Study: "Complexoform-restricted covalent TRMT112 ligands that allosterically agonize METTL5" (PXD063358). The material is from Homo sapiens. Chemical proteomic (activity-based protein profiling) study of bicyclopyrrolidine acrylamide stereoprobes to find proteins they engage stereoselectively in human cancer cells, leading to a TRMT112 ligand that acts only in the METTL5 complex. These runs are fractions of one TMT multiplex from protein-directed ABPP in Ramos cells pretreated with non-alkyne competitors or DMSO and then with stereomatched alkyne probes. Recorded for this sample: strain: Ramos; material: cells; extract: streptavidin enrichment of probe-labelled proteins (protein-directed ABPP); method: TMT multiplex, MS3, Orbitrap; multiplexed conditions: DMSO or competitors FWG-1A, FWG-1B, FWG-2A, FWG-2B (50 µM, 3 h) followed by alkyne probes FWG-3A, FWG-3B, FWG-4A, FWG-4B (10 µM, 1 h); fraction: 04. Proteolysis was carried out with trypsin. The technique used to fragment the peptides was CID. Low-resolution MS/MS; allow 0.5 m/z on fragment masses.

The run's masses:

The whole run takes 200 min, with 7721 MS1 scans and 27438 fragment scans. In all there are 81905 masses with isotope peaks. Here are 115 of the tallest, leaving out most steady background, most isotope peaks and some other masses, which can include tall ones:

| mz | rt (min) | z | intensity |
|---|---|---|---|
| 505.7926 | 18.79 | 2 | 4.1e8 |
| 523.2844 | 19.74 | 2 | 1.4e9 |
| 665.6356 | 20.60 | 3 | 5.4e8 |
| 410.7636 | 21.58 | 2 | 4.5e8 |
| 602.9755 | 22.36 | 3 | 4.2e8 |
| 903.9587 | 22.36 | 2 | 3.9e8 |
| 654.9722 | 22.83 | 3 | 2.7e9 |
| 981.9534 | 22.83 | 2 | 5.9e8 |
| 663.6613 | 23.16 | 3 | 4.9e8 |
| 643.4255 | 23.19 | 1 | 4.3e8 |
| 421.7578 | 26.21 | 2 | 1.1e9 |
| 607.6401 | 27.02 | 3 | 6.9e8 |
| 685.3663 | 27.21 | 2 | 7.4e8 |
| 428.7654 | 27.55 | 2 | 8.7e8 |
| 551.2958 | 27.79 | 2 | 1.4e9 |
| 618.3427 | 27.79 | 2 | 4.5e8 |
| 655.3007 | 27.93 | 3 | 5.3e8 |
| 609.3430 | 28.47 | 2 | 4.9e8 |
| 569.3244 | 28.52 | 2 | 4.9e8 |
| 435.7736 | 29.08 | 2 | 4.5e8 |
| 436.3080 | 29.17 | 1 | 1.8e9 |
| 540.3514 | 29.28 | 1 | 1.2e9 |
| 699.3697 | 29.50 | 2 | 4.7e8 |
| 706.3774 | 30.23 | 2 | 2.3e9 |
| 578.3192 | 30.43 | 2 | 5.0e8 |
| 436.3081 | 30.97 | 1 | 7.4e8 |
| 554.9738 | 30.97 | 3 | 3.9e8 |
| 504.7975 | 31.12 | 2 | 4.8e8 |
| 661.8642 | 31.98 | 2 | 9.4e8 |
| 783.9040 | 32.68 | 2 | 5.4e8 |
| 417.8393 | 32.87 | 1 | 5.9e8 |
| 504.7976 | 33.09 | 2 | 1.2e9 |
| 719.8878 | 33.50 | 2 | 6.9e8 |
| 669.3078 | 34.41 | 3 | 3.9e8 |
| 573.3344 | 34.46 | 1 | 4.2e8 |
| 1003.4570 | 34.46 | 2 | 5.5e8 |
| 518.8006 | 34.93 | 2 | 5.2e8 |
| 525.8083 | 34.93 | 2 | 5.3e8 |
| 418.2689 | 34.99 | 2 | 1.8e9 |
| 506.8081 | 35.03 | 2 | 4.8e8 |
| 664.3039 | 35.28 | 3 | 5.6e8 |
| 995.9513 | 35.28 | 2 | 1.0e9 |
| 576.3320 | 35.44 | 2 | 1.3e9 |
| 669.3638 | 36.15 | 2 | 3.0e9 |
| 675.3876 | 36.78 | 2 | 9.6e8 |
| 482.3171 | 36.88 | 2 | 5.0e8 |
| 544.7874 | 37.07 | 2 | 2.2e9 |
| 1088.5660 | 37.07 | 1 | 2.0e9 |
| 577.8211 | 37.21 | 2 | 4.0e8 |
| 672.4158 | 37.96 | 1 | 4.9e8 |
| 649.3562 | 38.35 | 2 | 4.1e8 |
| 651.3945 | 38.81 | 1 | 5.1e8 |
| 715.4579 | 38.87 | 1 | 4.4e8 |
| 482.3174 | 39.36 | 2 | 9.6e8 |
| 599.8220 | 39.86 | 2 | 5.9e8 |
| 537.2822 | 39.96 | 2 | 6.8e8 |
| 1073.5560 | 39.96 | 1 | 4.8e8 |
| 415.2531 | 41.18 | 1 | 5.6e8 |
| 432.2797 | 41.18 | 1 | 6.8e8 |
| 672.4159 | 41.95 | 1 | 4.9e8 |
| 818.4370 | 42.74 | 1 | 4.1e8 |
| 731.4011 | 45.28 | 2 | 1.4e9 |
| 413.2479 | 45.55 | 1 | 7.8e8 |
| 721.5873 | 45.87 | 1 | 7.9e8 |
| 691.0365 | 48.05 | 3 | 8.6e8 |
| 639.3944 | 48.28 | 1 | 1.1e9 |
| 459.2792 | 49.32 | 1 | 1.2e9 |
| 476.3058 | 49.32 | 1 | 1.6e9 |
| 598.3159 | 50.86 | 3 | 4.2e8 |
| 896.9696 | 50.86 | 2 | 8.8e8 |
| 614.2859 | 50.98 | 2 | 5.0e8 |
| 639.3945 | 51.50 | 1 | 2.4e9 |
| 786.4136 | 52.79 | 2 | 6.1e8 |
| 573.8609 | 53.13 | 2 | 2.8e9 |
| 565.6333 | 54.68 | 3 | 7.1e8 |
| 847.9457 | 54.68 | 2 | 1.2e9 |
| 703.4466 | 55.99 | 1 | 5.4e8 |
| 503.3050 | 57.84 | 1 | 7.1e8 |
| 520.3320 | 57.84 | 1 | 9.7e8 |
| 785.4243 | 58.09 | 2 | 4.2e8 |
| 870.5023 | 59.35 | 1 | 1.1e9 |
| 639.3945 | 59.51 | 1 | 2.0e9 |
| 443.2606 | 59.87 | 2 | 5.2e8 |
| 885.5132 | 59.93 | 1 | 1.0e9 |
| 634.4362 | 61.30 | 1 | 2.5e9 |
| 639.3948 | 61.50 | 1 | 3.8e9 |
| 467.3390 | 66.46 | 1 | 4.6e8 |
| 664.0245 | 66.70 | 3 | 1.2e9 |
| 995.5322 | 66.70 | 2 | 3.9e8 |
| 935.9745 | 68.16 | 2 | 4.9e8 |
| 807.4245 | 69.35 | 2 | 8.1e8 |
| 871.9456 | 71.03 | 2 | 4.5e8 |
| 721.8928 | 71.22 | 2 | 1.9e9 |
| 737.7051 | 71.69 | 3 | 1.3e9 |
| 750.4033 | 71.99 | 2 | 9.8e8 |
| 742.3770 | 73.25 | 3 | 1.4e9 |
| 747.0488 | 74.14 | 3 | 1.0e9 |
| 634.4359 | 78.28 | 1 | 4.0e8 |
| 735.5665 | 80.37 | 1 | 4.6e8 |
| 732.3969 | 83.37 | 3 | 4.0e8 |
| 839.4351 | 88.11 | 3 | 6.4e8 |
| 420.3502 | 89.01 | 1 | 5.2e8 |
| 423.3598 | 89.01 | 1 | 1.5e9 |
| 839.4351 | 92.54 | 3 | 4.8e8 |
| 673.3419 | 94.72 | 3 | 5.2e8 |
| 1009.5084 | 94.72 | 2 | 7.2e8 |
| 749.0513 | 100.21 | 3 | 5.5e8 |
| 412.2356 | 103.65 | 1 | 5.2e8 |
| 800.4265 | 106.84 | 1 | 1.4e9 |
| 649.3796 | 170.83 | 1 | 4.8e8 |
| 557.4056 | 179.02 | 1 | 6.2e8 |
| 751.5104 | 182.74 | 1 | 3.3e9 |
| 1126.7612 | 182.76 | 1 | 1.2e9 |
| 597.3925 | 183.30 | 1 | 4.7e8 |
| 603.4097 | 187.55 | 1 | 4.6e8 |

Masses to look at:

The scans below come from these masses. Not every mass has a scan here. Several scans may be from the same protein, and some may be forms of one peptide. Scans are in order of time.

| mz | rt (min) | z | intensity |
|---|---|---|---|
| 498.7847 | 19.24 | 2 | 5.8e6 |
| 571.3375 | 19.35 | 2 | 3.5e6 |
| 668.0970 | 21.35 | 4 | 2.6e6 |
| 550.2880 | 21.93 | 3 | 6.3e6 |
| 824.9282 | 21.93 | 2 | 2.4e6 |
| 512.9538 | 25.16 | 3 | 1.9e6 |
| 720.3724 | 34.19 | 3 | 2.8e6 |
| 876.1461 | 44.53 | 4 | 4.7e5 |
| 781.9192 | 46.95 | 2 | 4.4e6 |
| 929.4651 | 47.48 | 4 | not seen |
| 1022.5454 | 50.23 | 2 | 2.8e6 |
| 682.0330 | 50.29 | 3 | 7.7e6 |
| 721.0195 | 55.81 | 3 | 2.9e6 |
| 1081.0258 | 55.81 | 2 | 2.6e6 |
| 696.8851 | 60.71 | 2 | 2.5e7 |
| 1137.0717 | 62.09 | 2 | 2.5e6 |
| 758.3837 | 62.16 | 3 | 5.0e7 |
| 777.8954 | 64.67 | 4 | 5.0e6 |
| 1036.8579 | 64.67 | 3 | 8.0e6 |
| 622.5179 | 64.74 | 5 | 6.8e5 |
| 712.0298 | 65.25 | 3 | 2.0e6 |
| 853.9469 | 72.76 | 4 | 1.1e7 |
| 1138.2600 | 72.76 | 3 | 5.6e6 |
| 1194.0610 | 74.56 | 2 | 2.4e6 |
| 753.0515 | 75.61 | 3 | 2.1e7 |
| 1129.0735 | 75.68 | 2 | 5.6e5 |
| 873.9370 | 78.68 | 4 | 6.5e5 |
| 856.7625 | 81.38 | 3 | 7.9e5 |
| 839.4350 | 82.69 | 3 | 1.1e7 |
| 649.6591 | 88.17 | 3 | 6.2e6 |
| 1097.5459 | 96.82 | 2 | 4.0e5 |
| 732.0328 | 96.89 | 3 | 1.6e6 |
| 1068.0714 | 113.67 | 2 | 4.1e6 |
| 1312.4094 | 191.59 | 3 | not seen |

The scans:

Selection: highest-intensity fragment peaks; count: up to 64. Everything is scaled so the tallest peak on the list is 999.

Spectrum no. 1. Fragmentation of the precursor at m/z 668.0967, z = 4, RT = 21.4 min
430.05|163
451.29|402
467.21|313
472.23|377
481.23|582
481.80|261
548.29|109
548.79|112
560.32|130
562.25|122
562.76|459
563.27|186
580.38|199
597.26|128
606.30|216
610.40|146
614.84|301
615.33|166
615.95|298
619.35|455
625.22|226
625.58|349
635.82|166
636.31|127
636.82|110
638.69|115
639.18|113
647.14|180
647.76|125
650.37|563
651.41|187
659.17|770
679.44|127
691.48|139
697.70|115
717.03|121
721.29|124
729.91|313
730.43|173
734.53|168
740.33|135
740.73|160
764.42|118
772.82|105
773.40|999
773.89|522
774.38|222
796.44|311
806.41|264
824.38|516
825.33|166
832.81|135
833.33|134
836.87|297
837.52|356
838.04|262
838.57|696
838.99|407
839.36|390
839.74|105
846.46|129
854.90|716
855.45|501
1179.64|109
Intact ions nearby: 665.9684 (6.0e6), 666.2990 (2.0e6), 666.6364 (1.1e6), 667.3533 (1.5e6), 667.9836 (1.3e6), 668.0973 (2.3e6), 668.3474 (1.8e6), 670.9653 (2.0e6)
Ions assigned: 451.29 (y1); 562.76 (b7++); 580.38 (y2); 606.30 (b8++); 614.84 (y5++); 625.58 (b11+++); 650.37 (b3); 651.41 (b3 iso1); 679.44 (y6++); 729.91 (y7++); 773.40 (y8++); 796.44 (y4); 806.41 (b5-H2O); 824.38 (b5); 825.33 (b5 iso1); 854.90 (y9++)
Assignment: (tmtpro)-SEESSHYSTEK(tmtpro)ESEK(tmtpro), 99%
Source protein: Double-stranded RNA-specific adenosine deaminase (ADAR, P55265)

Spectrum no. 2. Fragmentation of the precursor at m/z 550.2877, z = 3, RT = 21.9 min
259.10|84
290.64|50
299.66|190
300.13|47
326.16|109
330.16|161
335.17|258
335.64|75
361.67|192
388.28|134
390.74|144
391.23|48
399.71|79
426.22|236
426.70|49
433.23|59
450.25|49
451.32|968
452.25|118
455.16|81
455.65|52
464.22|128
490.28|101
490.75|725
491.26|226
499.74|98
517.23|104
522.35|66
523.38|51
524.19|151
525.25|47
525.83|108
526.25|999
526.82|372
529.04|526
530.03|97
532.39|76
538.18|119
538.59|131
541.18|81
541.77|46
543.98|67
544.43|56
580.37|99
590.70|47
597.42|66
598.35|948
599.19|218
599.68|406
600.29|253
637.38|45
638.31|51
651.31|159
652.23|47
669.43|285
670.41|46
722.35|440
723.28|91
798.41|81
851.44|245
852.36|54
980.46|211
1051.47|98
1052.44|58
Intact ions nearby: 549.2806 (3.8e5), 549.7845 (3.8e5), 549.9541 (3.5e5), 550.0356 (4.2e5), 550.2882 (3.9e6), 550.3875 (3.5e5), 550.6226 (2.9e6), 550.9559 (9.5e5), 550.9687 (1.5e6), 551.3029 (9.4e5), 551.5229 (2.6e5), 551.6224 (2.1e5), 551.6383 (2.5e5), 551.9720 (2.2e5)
Ions assigned: 299.66 (y2++); 335.17 (y3++); 361.67 (b4++); 390.74 (y4-H2O++); 399.71 (y4++); 426.22 (b5++); 433.23 (b1); 451.32 (y1); 452.25 (y1 iso1); 464.22 (y5++); 490.75 (b6++); 499.74 (y6++); 517.23 (b7-H2O++); 526.25 (b7++); 580.37 (b2 or y2-H2O); 598.35 (y2); 599.19 (y2 iso1); 599.68 (b8++); 651.31 (b3); 652.23 (b3 iso1); 669.43 (y3); 670.41 (y3 iso1); 722.35 (b4); 723.28 (b4 iso1); 798.41 (y4); 851.44 (b5); 852.36 (b5 iso1); 980.46 (b6); 1051.47 (b7); 1052.44 (b7 iso1)
Assignment: (tmtpro)-QM(ox)AAEEAM(ox)K(tmtpro), 99%
Source protein: Double-stranded RNA-specific adenosine deaminase (ADAR, P55265)

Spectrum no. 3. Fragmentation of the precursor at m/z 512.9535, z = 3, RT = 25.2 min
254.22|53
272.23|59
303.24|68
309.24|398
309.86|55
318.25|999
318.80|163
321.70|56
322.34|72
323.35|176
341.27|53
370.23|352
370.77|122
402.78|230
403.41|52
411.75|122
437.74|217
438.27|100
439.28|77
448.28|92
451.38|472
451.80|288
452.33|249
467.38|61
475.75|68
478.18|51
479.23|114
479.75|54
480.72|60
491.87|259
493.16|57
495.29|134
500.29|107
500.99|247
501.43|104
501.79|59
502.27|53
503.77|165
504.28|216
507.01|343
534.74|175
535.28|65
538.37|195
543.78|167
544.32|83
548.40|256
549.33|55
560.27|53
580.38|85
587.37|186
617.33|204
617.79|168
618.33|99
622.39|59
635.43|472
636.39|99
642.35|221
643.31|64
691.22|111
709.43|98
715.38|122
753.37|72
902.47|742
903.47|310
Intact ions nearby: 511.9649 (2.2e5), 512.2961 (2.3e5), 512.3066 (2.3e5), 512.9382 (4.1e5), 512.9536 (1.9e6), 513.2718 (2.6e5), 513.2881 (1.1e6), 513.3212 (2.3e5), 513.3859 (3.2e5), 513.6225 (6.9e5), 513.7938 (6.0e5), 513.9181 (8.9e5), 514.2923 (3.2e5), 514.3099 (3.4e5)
Ions assigned: 254.22 (b2); 318.25 (y3++); 321.70 (b5++); 370.23 (b6++); 448.28 (y5++); 451.38 (y1); 451.80 (b7++); 479.23 (b4); 500.29 (b8++); 507.01 (precursor-H2O+++); 534.74 (b9-H2O++); 538.37 (y2); 543.78 (b9++); 635.43 (y3); 636.39 (y3 iso1); 642.35 (b5 or y8++); 691.22 (y9++); 902.47 (b7); 903.47 (b7 iso1)
Assignment: RPQPYPYPSK(tmtpro), 99%
Source protein: Thioredoxin-related transmembrane protein 1 (TMX1, Q9H3N1)

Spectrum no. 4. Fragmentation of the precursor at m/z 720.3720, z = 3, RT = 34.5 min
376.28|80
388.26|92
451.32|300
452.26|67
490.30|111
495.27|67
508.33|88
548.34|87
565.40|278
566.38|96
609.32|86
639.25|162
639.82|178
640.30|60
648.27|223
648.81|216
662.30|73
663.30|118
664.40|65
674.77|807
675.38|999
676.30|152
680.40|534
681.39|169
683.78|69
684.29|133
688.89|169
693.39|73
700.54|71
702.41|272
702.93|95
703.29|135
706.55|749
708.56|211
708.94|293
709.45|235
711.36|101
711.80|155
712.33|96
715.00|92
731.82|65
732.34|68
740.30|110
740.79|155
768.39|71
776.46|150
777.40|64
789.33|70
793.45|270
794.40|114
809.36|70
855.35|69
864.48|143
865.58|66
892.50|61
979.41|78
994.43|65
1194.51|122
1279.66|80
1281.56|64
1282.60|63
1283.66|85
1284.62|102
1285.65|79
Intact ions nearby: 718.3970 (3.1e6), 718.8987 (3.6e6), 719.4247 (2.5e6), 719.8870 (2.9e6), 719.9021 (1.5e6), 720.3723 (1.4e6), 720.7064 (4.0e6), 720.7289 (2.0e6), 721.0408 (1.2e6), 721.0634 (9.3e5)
Ions assigned: 376.28 (b1); 451.32 (y1); 452.26 (y1 iso1); 490.30 (b3); 548.34 (y2-NH3); 565.40 (y2); 566.38 (y2 iso1); 639.25 (b11-H2O++); 648.27 (b11++); 662.30 (y3-H2O); 663.30 (y3-NH3); 664.40 (y3-NH3 iso1); 674.77 (b12-H2O++); 680.40 (y3); 681.39 (y3 iso1); 684.29 (b12++); 740.30 (b13++); 776.46 (y4-NH3); 793.45 (y4); 794.40 (y4 iso1); 864.48 (y5); 865.58 (y5 iso1); 979.41 (b8); 1194.51 (b10)
Assignment: (tmtpro)-AGGDATDSSQTALDNK(tmtpro), 99%
Source protein: CLIP-associating protein 2 (CLASP2, O75122)

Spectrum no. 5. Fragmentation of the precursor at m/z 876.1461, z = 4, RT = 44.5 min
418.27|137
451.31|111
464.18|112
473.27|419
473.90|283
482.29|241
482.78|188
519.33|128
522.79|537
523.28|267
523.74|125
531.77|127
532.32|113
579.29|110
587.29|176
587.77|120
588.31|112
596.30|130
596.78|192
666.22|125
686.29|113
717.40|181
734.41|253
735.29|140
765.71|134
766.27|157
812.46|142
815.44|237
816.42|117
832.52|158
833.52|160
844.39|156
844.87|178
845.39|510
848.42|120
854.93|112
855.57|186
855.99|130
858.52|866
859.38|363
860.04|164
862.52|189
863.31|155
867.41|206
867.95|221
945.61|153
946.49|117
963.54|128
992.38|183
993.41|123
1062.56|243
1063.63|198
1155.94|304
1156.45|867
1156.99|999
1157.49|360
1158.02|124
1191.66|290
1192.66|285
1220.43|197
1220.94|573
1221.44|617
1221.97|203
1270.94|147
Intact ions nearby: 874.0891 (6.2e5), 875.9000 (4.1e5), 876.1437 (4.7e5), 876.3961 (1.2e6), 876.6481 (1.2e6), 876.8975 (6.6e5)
Ions assigned: 418.27 (b1); 464.18 (y4); 519.33 (b2); 579.29 (y5); 666.22 (y6); 717.40 (b4-NH3); 734.41 (b4); 735.29 (b4 iso1); 765.71 (y14++); 844.39 (b5-H2O); 845.39 (b5-NH3); 862.52 (b5); 963.54 (b6); 992.38 (y9); 993.41 (y9 iso1); 1062.56 (b7); 1063.63 (b7 iso1); 1156.45 (y21++); 1191.66 (b8); 1220.94 (y22++)
Assignment: (tmtpro)-LTSQQTVEPAQNQEIC(cam)SSGM(ox)DPNSDDSSR, 90%
Source protein: Shugoshin 1 (SGO1, Q5FBB7)

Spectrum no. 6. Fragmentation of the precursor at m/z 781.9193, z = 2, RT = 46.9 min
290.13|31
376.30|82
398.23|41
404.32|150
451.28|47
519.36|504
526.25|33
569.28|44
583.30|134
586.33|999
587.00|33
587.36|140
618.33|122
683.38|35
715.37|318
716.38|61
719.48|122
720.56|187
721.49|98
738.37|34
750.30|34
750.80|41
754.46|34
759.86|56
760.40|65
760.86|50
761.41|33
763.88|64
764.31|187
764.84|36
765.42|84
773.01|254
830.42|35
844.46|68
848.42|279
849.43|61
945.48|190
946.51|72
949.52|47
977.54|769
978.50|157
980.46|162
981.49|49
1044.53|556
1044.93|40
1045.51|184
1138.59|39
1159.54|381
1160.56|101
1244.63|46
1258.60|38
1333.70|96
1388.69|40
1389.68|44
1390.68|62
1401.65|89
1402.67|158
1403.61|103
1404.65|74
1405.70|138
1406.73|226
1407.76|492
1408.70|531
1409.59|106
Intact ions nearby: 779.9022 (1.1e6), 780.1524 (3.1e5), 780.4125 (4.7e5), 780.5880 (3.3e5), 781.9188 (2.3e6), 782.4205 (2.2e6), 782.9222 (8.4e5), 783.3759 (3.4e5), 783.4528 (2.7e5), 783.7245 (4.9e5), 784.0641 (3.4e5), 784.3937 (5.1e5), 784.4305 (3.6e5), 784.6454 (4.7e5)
Ions assigned: 376.30 (a1); 404.32 (b1); 519.36 (b2); 569.28 (y6-NH3); 586.33 (y6); 618.33 (b3); 715.37 (y7); 716.38 (y7 iso1); 719.48 (b4); 773.01 (precursor-H2O++); 830.42 (b5-H2O); 844.46 (y8); 848.42 (b5); 849.43 (b5 iso1); 945.48 (y9); 946.51 (y9 iso1); 949.52 (a6); 977.54 (b6); 978.50 (b6 iso1); 1044.53 (y10); 1159.54 (y11); 1160.56 (y11 iso1); 1244.63 (b9); 1388.69 (b11); 1389.68 (b11 iso1)
Assignment: (tmtpro)-VDVTEQ(deam)PGLSGR, 99%
Source protein: Thioredoxin-related transmembrane protein 1 (TMX1, Q9H3N1)

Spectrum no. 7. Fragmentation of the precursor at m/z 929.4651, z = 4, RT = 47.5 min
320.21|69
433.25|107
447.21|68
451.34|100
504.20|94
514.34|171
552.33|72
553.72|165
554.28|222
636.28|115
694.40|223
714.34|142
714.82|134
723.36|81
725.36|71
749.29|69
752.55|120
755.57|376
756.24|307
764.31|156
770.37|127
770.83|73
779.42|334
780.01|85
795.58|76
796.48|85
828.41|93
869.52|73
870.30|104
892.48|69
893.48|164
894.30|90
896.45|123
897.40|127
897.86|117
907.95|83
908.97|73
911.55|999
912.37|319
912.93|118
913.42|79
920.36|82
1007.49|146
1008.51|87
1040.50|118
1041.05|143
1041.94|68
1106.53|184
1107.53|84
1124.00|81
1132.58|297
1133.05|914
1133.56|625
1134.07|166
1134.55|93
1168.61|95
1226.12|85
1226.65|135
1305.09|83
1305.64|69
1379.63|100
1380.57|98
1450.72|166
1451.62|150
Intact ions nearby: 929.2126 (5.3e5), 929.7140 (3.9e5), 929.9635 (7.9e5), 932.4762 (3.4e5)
Ions assigned: 433.25 (y1-H2O or y4++); 447.21 (b5++); 451.34 (y1); 636.28 (b3); 694.40 (y13+++); 723.36 (y14+++); 755.57 (y15+++); 764.31 (b4); 779.42 (y16+++); 870.30 (y19+++); 892.48 (y10++); 893.48 (b5); 894.30 (b5 iso1); 1007.49 (b6); 1008.51 (b6 iso1); 1041.05 (y13++); 1106.53 (b7); 1107.53 (b7 iso1); 1133.05 (y15++); 1168.61 (y16++); 1226.12 (y17++); 1305.09 (y19++); 1379.63 (b10); 1380.57 (b10 iso1); 1450.72 (b11); 1451.62 (b11 iso1)
Assignment: (tmtpro)-TDDQENVSADAPSPAQEN(deam)GEK(tmtpro)GEFHK(tmtpro) as its M+1 isotope, 90%
Source protein: Nuclear prelamin A recognition factor (NARF, Q9UHQ1)

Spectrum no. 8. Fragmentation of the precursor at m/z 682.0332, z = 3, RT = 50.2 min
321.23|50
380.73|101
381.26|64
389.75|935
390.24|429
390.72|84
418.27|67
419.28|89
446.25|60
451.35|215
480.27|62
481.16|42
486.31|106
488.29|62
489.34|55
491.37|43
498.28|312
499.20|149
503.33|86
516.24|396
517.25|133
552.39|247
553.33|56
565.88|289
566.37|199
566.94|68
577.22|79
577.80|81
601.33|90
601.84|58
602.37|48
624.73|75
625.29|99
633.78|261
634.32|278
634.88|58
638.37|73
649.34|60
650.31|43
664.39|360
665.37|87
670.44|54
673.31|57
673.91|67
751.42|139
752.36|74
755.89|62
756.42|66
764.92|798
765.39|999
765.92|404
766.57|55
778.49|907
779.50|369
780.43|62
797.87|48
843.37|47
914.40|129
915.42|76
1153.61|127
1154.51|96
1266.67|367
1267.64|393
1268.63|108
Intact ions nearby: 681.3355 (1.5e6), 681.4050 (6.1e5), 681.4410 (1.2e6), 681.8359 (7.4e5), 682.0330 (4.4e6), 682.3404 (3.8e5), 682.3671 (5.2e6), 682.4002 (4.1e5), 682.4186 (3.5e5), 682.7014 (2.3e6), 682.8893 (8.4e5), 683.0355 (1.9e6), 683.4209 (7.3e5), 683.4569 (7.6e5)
Ions assigned: 389.75 (y4++); 446.25 (y5++); 451.35 (y1); 488.29 (a5); 498.28 (b5-H2O); 516.24 (b5); 517.25 (b5 iso1); 552.39 (y2); 553.33 (y2 iso1); 565.88 (y8++); 577.22 (b12++); 601.33 (y9++); 625.29 (b13-H2O++ or b13-NH3++); 633.78 (b13++); 664.39 (y3-NH3); 665.37 (y3-NH3 iso1); 765.39 (y12++); 778.49 (y4); 779.50 (y4 iso1); 843.37 (b8); 914.40 (b9); 915.42 (b9 iso1); 1153.61 (b12); 1154.51 (b12 iso1); 1266.67 (b13)
Assignment: NTNSVPETAPAAIPETK(tmtpro), 99%
Source protein: Double-stranded RNA-specific adenosine deaminase (ADAR, P55265)

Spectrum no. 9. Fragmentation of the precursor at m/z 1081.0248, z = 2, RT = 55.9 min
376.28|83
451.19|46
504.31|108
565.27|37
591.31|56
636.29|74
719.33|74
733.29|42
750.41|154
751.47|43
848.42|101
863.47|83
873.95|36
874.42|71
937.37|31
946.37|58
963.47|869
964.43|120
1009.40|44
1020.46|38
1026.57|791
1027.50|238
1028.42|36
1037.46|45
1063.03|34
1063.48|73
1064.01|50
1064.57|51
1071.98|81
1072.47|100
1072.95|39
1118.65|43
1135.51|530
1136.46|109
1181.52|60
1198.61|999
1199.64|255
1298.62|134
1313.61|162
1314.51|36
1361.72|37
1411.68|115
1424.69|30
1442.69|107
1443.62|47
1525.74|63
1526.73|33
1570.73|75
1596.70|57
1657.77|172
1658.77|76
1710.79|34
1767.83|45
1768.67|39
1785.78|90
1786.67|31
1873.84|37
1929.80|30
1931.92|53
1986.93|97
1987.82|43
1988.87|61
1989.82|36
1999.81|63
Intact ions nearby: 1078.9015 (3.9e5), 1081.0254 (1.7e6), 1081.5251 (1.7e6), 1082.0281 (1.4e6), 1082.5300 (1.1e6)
Ions assigned: 376.28 (b1); 451.19 (y3); 504.31 (b2); 565.27 (y4); 591.31 (b3); 636.29 (y5); 719.33 (b4); 733.29 (y6-NH3); 750.41 (y6); 751.47 (y6 iso1); 848.42 (b5); 863.47 (y7); 946.37 (b6-NH3); 963.47 (b6); 964.43 (b6 iso1); 1020.46 (b7); 1026.57 (y8); 1027.50 (y8 iso1); 1071.98 (precursor-H2O++); 1135.51 (b8); 1136.46 (b8 iso1); 1181.52 (y10-NH3); 1198.61 (y10); 1199.64 (y10 iso1); 1298.62 (b9); 1313.61 (y11); 1314.51 (y11 iso1); 1411.68 (b10); 1424.69 (y12-H2O); 1442.69 (y12); 1443.62 (y12 iso1); 1525.74 (b11); 1526.73 (b11 iso1); 1570.73 (y13); 1596.70 (b12); 1657.77 (y14); 1658.77 (y14 iso1); 1710.79 (b13); 1767.83 (y15-H2O); 1768.67 (y15-H2O iso1); 1785.78 (y15); 1786.67 (y15 iso1); 1873.84 (b14); 1986.93 (b15); 1987.82 (b15 iso1)
Assignment: (tmtpro)-AQSQEDGDYINANYIR, 99%
Source protein: Tyrosine-protein phosphatase non-receptor type 7 (PTPN7, P35236)

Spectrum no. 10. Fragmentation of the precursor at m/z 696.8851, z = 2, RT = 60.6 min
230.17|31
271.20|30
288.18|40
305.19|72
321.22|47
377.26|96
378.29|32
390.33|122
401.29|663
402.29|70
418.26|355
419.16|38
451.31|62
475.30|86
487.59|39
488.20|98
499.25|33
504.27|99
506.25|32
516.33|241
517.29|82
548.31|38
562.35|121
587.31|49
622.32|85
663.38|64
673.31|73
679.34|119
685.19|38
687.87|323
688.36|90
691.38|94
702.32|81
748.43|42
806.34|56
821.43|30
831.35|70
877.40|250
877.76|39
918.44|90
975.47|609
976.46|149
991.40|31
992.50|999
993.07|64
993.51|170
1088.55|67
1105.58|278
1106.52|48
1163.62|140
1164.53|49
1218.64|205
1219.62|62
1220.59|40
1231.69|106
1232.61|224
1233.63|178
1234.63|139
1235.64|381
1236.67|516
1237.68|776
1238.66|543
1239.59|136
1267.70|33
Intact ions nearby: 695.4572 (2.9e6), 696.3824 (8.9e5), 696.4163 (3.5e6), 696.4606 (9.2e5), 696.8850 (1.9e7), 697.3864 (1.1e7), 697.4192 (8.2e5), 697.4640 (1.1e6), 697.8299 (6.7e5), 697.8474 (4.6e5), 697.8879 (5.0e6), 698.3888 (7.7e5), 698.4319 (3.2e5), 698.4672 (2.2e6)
Ions assigned: 271.20 (y2-NH3); 288.18 (y2); 390.33 (a1); 401.29 (y3); 402.29 (y3 iso1); 418.26 (b1); 419.16 (b1 iso1); 475.30 (b2); 488.20 (y9++); 499.25 (y4-NH3); 516.33 (y4); 517.29 (y4 iso1); 562.35 (b3); 663.38 (a4); 673.31 (b4-H2O); 687.87 (precursor-H2O++); 691.38 (b4); 702.32 (y6); 748.43 (b5); 831.35 (y7); 877.40 (b6); 918.44 (y8); 975.47 (y9); 976.46 (y9 iso1); 992.50 (b7); 1088.55 (b8-NH3); 1105.58 (b8); 1106.52 (b8 iso1); 1218.64 (b9); 1219.62 (b9 iso1)
Assignment: (tmtpro)-LGSEGEDLIR, 99%
Source protein: Neutral amino acid transporter A (SLC1A4, P43007)

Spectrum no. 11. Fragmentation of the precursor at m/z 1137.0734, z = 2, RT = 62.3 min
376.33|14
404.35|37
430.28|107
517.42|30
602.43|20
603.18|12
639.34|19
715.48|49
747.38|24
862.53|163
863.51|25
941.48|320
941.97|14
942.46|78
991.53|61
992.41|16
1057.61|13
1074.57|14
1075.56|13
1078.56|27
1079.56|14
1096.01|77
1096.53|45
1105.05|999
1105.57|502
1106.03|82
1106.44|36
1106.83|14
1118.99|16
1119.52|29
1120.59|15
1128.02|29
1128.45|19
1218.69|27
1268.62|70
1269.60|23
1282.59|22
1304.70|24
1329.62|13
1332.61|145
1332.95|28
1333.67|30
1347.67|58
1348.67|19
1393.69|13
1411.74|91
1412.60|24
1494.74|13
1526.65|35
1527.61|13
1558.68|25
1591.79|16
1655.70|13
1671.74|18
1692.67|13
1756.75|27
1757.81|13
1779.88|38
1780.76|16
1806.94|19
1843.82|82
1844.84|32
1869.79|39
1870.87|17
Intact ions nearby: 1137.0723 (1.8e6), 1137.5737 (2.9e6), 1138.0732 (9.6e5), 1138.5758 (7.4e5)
Ions assigned: 376.33 (a1); 404.35 (b1); 430.28 (y4); 517.42 (b2); 602.43 (y6); 715.48 (y7); 747.38 (b4); 862.53 (b5); 863.51 (b5 iso1); 941.48 (y9); 991.53 (b6); 992.41 (b6 iso1); 1078.56 (y10); 1079.56 (y10 iso1); 1128.02 (precursor-H2O++); 1282.59 (y12); 1304.70 (a9); 1332.61 (b9); 1393.69 (y13-H2O); 1411.74 (y13); 1412.60 (y13 iso1); 1526.65 (y14); 1527.61 (y14 iso1); 1558.68 (b11); 1756.75 (y16); 1757.81 (y16 iso1); 1843.82 (b14); 1844.84 (b14 iso1); 1869.79 (y17); 1870.87 (y17 iso1)
Assignment: (tmtpro)-VLTEDEM(ox)GHPEIGDAIAR, 99%
Source protein: Farnesyl pyrophosphate synthase (FDPS, P14324)

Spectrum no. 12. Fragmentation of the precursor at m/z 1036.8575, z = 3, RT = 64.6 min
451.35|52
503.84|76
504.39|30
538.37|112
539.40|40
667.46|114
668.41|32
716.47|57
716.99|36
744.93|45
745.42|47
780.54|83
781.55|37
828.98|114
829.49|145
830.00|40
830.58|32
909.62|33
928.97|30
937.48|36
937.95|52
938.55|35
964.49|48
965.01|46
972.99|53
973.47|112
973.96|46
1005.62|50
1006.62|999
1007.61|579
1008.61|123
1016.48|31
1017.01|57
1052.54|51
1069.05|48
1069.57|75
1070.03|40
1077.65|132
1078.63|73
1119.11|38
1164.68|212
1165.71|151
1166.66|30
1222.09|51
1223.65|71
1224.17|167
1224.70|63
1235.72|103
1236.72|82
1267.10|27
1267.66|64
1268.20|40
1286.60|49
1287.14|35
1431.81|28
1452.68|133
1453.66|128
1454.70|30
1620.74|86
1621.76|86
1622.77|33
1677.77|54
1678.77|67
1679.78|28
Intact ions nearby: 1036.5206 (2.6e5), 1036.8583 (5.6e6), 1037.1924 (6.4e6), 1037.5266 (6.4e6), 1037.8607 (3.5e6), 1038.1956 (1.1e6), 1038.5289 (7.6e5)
Ions assigned: 451.35 (y1); 503.84 (y6++); 538.37 (y2); 667.46 (y3); 668.41 (y3 iso1); 716.47 (y11++); 744.93 (y12++); 780.54 (y4); 781.55 (y4 iso1); 828.98 (y14++); 909.62 (y5); 937.48 (b18++); 972.99 (b19++); 1006.62 (y6); 1007.61 (y6 iso1); 1016.48 (b20++); 1069.05 (y18++); 1077.65 (y7); 1078.63 (y7 iso1); 1164.68 (y8); 1165.71 (y8 iso1); 1224.17 (y21++); 1235.72 (y9); 1236.72 (y9 iso1); 1431.81 (y11); 1452.68 (b13); 1453.66 (b13 iso1); 1620.74 (b15); 1621.76 (b15 iso1); 1677.77 (b16); 1678.77 (b16 iso1)
Assignment: SEEETSPLVTHQNPAGPVASAPELESK(tmtpro), 99%
Source protein: Neutral amino acid transporter A (SLC1A4, P43007)

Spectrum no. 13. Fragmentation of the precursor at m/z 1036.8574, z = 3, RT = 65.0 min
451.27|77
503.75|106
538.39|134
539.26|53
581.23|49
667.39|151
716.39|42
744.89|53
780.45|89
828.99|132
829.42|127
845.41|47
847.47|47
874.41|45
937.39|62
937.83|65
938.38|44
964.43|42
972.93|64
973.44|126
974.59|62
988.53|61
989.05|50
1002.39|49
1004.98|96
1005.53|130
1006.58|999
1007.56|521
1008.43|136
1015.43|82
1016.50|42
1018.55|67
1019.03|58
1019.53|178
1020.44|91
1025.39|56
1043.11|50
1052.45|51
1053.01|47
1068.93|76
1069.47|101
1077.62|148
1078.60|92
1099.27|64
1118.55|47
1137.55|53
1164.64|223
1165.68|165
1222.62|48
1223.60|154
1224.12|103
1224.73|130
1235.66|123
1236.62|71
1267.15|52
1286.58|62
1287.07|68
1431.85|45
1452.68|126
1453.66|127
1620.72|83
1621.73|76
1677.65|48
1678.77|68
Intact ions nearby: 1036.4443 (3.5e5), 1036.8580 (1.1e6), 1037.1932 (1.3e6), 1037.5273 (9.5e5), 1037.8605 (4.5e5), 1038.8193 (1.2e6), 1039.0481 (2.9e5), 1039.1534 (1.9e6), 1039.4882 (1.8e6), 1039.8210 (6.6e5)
Same precursor as scan 12 and at about the same time. The peaks in common include scan 12's y7, y8, y9, y11, y11++, y12++, y14++ and y18++.
Ions assigned: 451.27 (y1); 503.75 (y6++); 538.39 (y2); 539.26 (y2 iso1); 667.39 (y3); 716.39 (y11++); 744.89 (y12++); 780.45 (y4); 828.99 (y14++); 937.39 (b18++); 973.44 (b19++); 988.53 (y6-H2O); 1006.58 (y6); 1007.56 (y6 iso1); 1018.55 (y17++); 1043.11 (b21-H2O++); 1069.47 (y18++); 1077.62 (y7); 1078.60 (y7 iso1); 1118.55 (y19++); 1164.64 (y8); 1165.68 (y8 iso1); 1223.60 (y21++); 1235.66 (y9); 1236.62 (y9 iso1); 1267.15 (y22++); 1431.85 (y11); 1452.68 (b13); 1453.66 (b13 iso1); 1620.72 (b15); 1621.73 (b15 iso1); 1677.65 (b16)
Assignment: SEEETSPLVTHQNPAGPVASAPELESK(tmtpro), 99%
Source protein: Neutral amino acid transporter A (SLC1A4, P43007)

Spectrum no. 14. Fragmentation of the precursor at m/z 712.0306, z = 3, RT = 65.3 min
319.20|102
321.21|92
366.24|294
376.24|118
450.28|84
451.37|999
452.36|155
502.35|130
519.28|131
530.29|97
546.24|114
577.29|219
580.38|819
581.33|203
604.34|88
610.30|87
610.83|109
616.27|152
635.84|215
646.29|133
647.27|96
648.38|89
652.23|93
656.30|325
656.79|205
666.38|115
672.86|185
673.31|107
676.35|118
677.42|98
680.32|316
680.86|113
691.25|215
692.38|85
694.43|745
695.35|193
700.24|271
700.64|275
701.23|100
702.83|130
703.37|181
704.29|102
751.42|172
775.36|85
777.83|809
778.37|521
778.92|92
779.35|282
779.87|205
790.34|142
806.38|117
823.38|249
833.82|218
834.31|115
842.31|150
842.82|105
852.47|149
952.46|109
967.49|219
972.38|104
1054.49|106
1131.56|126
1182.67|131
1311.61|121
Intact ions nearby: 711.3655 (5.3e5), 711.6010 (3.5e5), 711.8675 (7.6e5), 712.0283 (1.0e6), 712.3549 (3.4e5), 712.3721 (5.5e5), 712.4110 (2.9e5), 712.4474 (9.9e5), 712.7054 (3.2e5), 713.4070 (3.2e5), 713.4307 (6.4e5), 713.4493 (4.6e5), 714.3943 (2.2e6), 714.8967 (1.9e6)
Ions assigned: 376.24 (b1); 451.37 (y1); 452.36 (y1 iso1); 580.38 (y2); 581.33 (y2 iso1); 604.34 (b3); 656.30 (b9++); 751.42 (b4); 777.83 (b11++); 806.38 (y4-NH3); 823.38 (y4 or y11++); 842.31 (b12++); 852.47 (b5); 952.46 (y5); 967.49 (b6); 1054.49 (b7); 1182.67 (b8); 1311.61 (b9)
Assignment: (tmtpro)-ALDFTDSQENEEK(tmtpro), 98%
Source protein: Ubiquitin carboxyl-terminal hydrolase 1 (USP1, O94782)

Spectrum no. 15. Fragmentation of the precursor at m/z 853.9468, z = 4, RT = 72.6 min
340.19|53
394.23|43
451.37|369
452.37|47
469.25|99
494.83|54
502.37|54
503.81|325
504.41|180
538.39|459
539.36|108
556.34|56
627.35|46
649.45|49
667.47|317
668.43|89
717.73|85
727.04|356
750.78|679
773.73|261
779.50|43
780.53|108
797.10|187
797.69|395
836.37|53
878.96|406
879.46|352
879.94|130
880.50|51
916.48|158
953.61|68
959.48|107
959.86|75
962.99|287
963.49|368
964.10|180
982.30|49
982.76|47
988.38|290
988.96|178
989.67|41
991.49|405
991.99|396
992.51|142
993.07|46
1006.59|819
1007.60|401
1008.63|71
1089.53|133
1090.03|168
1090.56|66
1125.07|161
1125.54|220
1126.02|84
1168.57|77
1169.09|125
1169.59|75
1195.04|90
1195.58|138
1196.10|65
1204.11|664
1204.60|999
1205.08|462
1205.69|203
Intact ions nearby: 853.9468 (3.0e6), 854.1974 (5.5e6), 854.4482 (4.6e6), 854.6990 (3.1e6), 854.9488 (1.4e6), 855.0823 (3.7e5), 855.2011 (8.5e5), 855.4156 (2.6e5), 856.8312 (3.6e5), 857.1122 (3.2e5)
Against scan 12, the neutral mass is about 304.21 Da heavier. Shared peaks include scan 12's y1, y2, y3, y4, y6 and y6++. Shifted by that mass, divided by the ion's charge: scan 12's b18++ to 1090.03, b19++ to 1125.54.
Ions assigned: 451.37 (y1); 452.37 (y1 iso1); 503.81 (y6++); 538.39 (y2); 539.36 (y2 iso1); 649.45 (y3-H2O); 667.47 (y3); 668.43 (y3 iso1); 779.50 (b4); 780.53 (y4); 878.96 (b13++ or y23+++); 962.99 (b15++); 989.67 (y6-NH3); 991.49 (b16++); 1006.59 (y6); 1007.60 (y6 iso1); 1090.03 (b18++); 1125.54 (b19++); 1169.09 (b20++); 1195.04 (b21-H2O++); 1204.60 (b21++)
Assignment: (tmtpro)-SEEETSPLVTHQNPAGPVASAPELESK(tmtpro), 99%
Source protein: Neutral amino acid transporter A (SLC1A4, P43007)

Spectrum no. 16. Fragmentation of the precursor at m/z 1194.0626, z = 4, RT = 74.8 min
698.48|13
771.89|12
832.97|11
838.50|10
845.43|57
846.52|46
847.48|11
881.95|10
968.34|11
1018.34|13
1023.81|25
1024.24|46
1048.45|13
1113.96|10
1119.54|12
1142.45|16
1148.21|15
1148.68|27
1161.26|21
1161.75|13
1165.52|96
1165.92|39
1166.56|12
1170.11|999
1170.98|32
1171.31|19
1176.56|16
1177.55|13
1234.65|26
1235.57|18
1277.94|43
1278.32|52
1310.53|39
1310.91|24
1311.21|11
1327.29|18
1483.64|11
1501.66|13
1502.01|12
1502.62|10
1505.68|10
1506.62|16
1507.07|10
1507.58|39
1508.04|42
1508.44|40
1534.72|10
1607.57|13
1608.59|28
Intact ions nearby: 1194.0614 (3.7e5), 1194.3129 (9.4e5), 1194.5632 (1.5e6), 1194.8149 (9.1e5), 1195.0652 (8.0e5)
Ions assigned: no assignments
Assignment: unassigned

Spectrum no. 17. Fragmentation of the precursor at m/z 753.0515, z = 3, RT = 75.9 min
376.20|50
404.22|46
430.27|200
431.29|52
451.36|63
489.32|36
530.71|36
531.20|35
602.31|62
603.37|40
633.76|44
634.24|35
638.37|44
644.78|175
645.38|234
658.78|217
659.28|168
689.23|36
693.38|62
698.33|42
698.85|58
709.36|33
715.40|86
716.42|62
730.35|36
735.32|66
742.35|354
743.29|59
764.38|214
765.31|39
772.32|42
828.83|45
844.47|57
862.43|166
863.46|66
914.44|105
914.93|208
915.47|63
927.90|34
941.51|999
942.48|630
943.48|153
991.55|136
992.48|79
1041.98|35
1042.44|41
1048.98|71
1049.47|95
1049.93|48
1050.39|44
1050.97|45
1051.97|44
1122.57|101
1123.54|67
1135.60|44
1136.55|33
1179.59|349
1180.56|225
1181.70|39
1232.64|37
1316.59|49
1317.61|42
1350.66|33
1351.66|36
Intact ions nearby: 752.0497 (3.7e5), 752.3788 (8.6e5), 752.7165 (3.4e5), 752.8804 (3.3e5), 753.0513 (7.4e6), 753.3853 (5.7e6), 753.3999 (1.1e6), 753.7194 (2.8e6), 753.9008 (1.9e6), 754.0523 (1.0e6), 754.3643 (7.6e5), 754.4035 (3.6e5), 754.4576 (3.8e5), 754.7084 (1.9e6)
Relative to scan 11, the neutral mass is about 16.00 Da lighter. Recurring here: scan 11's b1, b6, y4, y6, y7 and y9. Shifted by that mass: scan 11's b9 to 1316.59.
Ions assigned: 376.20 (a1); 404.22 (b1); 430.27 (y4); 431.29 (y4 iso1); 489.32 (a2); 602.31 (y6); 633.76 (y12++); 658.78 (b9++); 715.40 (y7); 914.93 (b14++); 941.51 (y9); 942.48 (y9 iso1); 991.55 (b6); 992.48 (b6 iso1); 1041.98 (b17++); 1122.57 (b7); 1123.54 (b7 iso1); 1135.60 (y11); 1136.55 (y11 iso1); 1179.59 (b8); 1180.56 (b8 iso1); 1316.59 (b9); 1317.61 (b9 iso1)
Assignment: (tmtpro)-VLTEDEMGHPEIGDAIAR, 99%
Source protein: Farnesyl pyrophosphate synthase (FDPS, P14324)

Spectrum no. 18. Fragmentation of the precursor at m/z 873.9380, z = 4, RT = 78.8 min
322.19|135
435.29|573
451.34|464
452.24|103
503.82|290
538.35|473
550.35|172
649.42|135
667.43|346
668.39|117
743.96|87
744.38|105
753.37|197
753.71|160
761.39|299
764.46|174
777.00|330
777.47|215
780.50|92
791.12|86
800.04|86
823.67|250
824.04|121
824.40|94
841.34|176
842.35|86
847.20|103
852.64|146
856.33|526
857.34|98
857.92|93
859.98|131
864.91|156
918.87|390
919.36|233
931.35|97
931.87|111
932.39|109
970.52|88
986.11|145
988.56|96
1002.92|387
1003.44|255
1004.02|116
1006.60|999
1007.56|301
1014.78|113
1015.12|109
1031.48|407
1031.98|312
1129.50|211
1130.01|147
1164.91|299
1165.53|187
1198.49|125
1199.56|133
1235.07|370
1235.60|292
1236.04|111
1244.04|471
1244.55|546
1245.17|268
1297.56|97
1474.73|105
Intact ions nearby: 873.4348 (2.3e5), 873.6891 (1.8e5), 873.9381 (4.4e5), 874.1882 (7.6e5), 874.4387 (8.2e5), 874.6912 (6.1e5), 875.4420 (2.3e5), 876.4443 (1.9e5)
Ions assigned: 451.34 (y1); 452.24 (y1 iso1); 503.82 (y6++); 538.35 (y2); 649.42 (y3-H2O); 667.43 (y3); 668.39 (y3 iso1); 761.39 (b4-H2O); 780.50 (y4); 918.87 (b13++); 988.56 (y6-H2O); 1002.92 (b15++); 1006.60 (y6); 1007.56 (y6 iso1); 1031.48 (b16++); 1129.50 (b18++); 1165.53 (b19++); 1199.56 (b20-H2O++); 1235.07 (b21-H2O++); 1244.55 (b21++)
Assignment: (tmtpro)-SEEETS(ph)PLVTHQNPAGPVASAPELESK(tmtpro), 45% / (tmtpro)-S(ph)EEETSPLVTHQNPAGPVASAPELESK(tmtpro), 35% / (tmtpro)-SEEET(ph)SPLVTHQNPAGPVASAPELESK(tmtpro), 5%
Too few site-determining ions to place the modification firmly.
Source protein: Neutral amino acid transporter A (SLC1A4, P43007)

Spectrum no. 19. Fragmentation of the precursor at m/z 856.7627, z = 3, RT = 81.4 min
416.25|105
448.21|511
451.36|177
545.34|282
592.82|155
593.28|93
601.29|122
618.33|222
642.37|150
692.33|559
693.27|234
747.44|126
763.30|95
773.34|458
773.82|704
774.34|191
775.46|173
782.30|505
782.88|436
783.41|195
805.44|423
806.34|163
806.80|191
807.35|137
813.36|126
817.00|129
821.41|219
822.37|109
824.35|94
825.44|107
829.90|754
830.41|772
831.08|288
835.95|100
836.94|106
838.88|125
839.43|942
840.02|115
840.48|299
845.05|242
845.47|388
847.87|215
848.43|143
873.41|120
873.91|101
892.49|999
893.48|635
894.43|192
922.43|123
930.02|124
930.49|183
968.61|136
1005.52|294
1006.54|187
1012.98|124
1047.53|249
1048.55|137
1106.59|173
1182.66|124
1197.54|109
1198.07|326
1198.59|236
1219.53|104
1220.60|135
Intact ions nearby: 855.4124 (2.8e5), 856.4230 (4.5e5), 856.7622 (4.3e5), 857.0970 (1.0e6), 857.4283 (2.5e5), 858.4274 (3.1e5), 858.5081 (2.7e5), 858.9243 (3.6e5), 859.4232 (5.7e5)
Ions assigned: 416.25 (y3); 545.34 (y4); 618.33 (b3); 692.33 (y5); 693.27 (y5 iso1); 747.44 (b4); 773.34 (b12-H2O++); 782.30 (b12++); 805.44 (y6); 806.34 (y6 iso1); 829.90 (b13-H2O++); 838.88 (b13++); 873.41 (b14-H2O++); 892.49 (y7); 893.48 (y7 iso1); 930.02 (b15-H2O++); 1005.52 (y8); 1006.54 (y8 iso1); 1012.98 (b16++); 1047.53 (b7); 1048.55 (b7 iso1); 1106.59 (y9); 1198.07 (b19++); 1219.53 (b9)
Assignment: (tmtpro)-DVVENGETADQTLSLM(ox)EQLR, 99%
Source protein: Glutamine--tRNA ligase (QARS1, P47897)

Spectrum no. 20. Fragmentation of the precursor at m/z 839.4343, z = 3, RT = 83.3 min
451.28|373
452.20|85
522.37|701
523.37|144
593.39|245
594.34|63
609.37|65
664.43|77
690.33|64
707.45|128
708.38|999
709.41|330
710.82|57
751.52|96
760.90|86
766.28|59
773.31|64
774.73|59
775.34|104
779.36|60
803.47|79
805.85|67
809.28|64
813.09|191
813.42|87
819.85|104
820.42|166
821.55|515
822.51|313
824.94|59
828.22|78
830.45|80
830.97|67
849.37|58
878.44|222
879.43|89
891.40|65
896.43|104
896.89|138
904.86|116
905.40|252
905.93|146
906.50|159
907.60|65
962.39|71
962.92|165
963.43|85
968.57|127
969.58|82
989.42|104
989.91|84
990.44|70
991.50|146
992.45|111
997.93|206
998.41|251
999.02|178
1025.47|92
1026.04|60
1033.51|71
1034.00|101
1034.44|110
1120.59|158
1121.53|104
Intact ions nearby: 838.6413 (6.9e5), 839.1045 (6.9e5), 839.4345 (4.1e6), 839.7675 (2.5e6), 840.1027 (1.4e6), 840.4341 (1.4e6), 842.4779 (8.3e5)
Ions assigned: no assignments
Assignment: unidentified

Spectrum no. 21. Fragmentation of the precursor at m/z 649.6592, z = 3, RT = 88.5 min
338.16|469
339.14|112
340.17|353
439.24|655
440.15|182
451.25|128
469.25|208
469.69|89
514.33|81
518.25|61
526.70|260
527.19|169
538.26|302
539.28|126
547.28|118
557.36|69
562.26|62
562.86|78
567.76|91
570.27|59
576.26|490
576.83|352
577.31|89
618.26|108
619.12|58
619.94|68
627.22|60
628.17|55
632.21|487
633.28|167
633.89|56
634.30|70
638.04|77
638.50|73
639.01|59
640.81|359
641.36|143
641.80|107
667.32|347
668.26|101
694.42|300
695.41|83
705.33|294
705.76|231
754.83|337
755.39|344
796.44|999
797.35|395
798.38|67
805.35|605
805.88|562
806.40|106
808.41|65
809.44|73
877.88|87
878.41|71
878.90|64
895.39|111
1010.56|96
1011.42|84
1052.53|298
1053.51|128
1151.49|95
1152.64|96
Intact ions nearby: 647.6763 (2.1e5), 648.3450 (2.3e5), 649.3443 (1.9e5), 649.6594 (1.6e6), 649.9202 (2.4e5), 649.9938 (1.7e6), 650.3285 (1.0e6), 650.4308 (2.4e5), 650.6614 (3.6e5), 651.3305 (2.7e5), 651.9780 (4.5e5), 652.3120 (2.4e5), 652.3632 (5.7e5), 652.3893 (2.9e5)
Ions assigned: 338.16 (y2); 439.24 (y3); 440.15 (y3 iso1); 469.25 (b5++); 526.70 (b6++); 538.26 (y4); 539.28 (y4 iso1); 547.28 (b2); 570.27 (y9++); 576.26 (b7++); 618.26 (y10-H2O++); 627.22 (y10++); 640.81 (b8++); 667.32 (y5); 668.26 (y5 iso1); 694.42 (b3); 695.41 (b3 iso1); 705.33 (b9++); 754.83 (b10++); 796.44 (y6); 797.35 (y6 iso1); 805.35 (b11++); 808.41 (b4); 895.39 (y7); 1010.56 (y8); 1052.53 (b6); 1053.51 (b6 iso1); 1151.49 (b7)
Assignment: (tmtpro)-ELFNEDVEEVTYR, 99%
Source protein: Nuclear prelamin A recognition factor (NARF, Q9UHQ1)

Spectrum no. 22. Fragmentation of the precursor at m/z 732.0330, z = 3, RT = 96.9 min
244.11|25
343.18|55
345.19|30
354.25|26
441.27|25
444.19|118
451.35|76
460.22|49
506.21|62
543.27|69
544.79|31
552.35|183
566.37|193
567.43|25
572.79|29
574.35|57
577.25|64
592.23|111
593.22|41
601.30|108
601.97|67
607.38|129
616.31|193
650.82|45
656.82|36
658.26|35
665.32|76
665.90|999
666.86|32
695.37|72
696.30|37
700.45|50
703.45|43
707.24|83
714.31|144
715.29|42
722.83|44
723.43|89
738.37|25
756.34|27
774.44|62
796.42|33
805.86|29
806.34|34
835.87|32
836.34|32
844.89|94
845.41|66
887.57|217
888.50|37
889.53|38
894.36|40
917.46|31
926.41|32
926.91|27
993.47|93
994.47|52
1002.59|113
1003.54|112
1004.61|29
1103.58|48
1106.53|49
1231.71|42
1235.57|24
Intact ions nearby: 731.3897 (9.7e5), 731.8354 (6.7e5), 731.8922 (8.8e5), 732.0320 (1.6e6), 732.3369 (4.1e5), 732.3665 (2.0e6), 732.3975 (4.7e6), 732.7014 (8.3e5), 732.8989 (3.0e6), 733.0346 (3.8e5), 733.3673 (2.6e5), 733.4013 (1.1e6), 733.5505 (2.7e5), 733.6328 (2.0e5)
Ions assigned: 244.11 (b2); 343.18 (b3); 451.35 (y1); 506.21 (b4); 566.37 (y2); 567.43 (y2 iso1); 592.23 (y7-H2O++); 601.30 (y7++); 650.82 (y8++); 695.37 (y3); 696.30 (y3 iso1); 714.31 (b6-NH3); 715.29 (b6-NH3 iso1); 723.43 (y9-H2O++); 844.89 (y11++); 894.36 (b7); 926.41 (y12++); 993.47 (b8); 994.47 (b8 iso1); 1106.53 (b9); 1235.57 (b10)
Assignment: DQVYPQYVIEYTEDK(tmtpro), 99%
Source protein: Zinc finger CCCH-type antiviral protein 1 (ZC3HAV1, Q7Z2W4)

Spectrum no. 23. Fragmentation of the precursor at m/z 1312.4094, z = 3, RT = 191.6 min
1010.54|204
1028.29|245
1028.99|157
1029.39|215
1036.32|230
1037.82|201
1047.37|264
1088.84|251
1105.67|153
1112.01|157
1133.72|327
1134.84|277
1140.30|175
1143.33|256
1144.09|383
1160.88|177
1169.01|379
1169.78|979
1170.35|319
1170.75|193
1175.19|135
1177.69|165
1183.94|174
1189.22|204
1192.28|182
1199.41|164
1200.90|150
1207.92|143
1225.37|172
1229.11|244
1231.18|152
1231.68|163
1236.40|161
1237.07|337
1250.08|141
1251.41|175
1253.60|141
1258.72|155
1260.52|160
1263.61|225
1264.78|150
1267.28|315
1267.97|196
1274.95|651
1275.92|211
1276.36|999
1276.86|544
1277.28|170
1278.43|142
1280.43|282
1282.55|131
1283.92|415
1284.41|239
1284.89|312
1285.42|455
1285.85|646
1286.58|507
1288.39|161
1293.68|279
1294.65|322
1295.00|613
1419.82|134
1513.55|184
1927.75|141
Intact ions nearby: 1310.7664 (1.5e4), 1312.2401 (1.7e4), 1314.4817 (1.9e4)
Ions assigned: no assignments
Assignment: unidentified

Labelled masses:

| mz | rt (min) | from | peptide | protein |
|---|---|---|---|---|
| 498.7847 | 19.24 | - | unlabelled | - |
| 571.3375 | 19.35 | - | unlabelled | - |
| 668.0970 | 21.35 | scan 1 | (tmtpro)-SEESSHYSTEK(tmtpro)ESEK(tmtpro) | ADAR |
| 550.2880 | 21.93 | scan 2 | (tmtpro)-QM(ox)AAEEAM(ox)K(tmtpro) | ADAR |
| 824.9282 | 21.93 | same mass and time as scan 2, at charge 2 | (tmtpro)-QM(ox)AAEEAM(ox)K(tmtpro) | ADAR |
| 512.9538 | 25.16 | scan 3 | RPQPYPYPSK(tmtpro) | TMX1 |
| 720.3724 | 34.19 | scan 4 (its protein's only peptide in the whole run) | (tmtpro)-AGGDATDSSQTALDNK(tmtpro) | CLASP2 (rests on one peptide) |
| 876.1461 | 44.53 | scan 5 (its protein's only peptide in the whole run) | (tmtpro)-LTSQQTVEPAQNQEIC(cam)SSGM(ox)DPNSDDSSR | SGO1 (rests on one peptide) |
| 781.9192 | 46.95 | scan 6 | (tmtpro)-VDVTEQ(deam)PGLSGR | TMX1 |
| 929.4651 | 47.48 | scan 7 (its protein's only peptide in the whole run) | (tmtpro)-TDDQENVSADAPSPAQEN(deam)GEK(tmtpro)GEFHK(tmtpro) as its M+1 isotope | NARF (rests on one peptide) |
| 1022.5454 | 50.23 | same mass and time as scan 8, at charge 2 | NTNSVPETAPAAIPETK(tmtpro) | ADAR |
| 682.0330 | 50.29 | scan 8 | NTNSVPETAPAAIPETK(tmtpro) | ADAR |
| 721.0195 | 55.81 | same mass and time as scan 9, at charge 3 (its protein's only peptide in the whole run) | (tmtpro)-AQSQEDGDYINANYIR | PTPN7 (rests on one peptide) |
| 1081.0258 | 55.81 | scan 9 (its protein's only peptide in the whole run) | (tmtpro)-AQSQEDGDYINANYIR | PTPN7 (rests on one peptide) |
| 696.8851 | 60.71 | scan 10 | (tmtpro)-LGSEGEDLIR | SLC1A4 |
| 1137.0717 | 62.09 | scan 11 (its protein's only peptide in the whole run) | (tmtpro)-VLTEDEM(ox)GHPEIGDAIAR | FDPS (rests on one peptide) |
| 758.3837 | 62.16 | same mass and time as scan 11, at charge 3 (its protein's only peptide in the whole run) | (tmtpro)-VLTEDEM(ox)GHPEIGDAIAR | FDPS (rests on one peptide) |
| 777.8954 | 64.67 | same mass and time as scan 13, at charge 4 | SEEETSPLVTHQNPAGPVASAPELESK(tmtpro) | SLC1A4 |
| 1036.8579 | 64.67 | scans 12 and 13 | SEEETSPLVTHQNPAGPVASAPELESK(tmtpro) | SLC1A4 |
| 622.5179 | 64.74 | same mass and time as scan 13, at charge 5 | SEEETSPLVTHQNPAGPVASAPELESK(tmtpro) | SLC1A4 |
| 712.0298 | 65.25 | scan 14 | (tmtpro)-ALDFTDSQENEEK(tmtpro) | USP1 |
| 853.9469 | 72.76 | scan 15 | (tmtpro)-SEEETSPLVTHQNPAGPVASAPELESK(tmtpro) | SLC1A4 |
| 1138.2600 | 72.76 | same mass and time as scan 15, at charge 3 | (tmtpro)-SEEETSPLVTHQNPAGPVASAPELESK(tmtpro) | SLC1A4 |
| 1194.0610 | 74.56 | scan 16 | unlabelled | - |
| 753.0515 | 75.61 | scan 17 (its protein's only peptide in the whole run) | (tmtpro)-VLTEDEMGHPEIGDAIAR | FDPS (rests on one peptide) |
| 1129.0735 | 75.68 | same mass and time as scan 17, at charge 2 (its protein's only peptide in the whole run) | (tmtpro)-VLTEDEMGHPEIGDAIAR | FDPS (rests on one peptide) |
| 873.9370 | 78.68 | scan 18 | (tmtpro)-SEEETS(ph)PLVTHQNPAGPVASAPELESK(tmtpro) (site uncertain) | SLC1A4 |
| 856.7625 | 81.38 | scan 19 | (tmtpro)-DVVENGETADQTLSLM(ox)EQLR | QARS1 |
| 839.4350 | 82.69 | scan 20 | unlabelled | - |
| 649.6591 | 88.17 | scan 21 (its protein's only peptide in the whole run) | (tmtpro)-ELFNEDVEEVTYR | NARF (rests on one peptide) |
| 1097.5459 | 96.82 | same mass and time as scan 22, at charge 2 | DQVYPQYVIEYTEDK(tmtpro) | ZC3HAV1 |
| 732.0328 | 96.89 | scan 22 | DQVYPQYVIEYTEDK(tmtpro) | ZC3HAV1 |
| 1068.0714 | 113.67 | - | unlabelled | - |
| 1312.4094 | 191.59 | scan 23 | unlabelled | - |

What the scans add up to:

- Scans 1, 2 and 8: 3 peptides of Double-stranded RNA-specific adenosine deaminase (ADAR, P55265). These scans cover residues 368-384, 581-595 and 670-678 of its 1226 residues.
- Scans 3 and 6: 2 peptides of Thioredoxin-related transmembrane protein 1 (TMX1, Q9H3N1). These scans cover residues 83-94 and 213-222 of its 280 residues.
- Scans 7 and 21: 2 peptides of Nuclear prelamin A recognition factor (NARF, Q9UHQ1). These scans cover residues 17-42 and 309-321 of its 456 residues.
- Scans 10, 12, 13, 15 and 18: 2 peptides of Neutral amino acid transporter A (SLC1A4, P43007). These scans cover residues 240-249 and 502-528 of its 532 residues.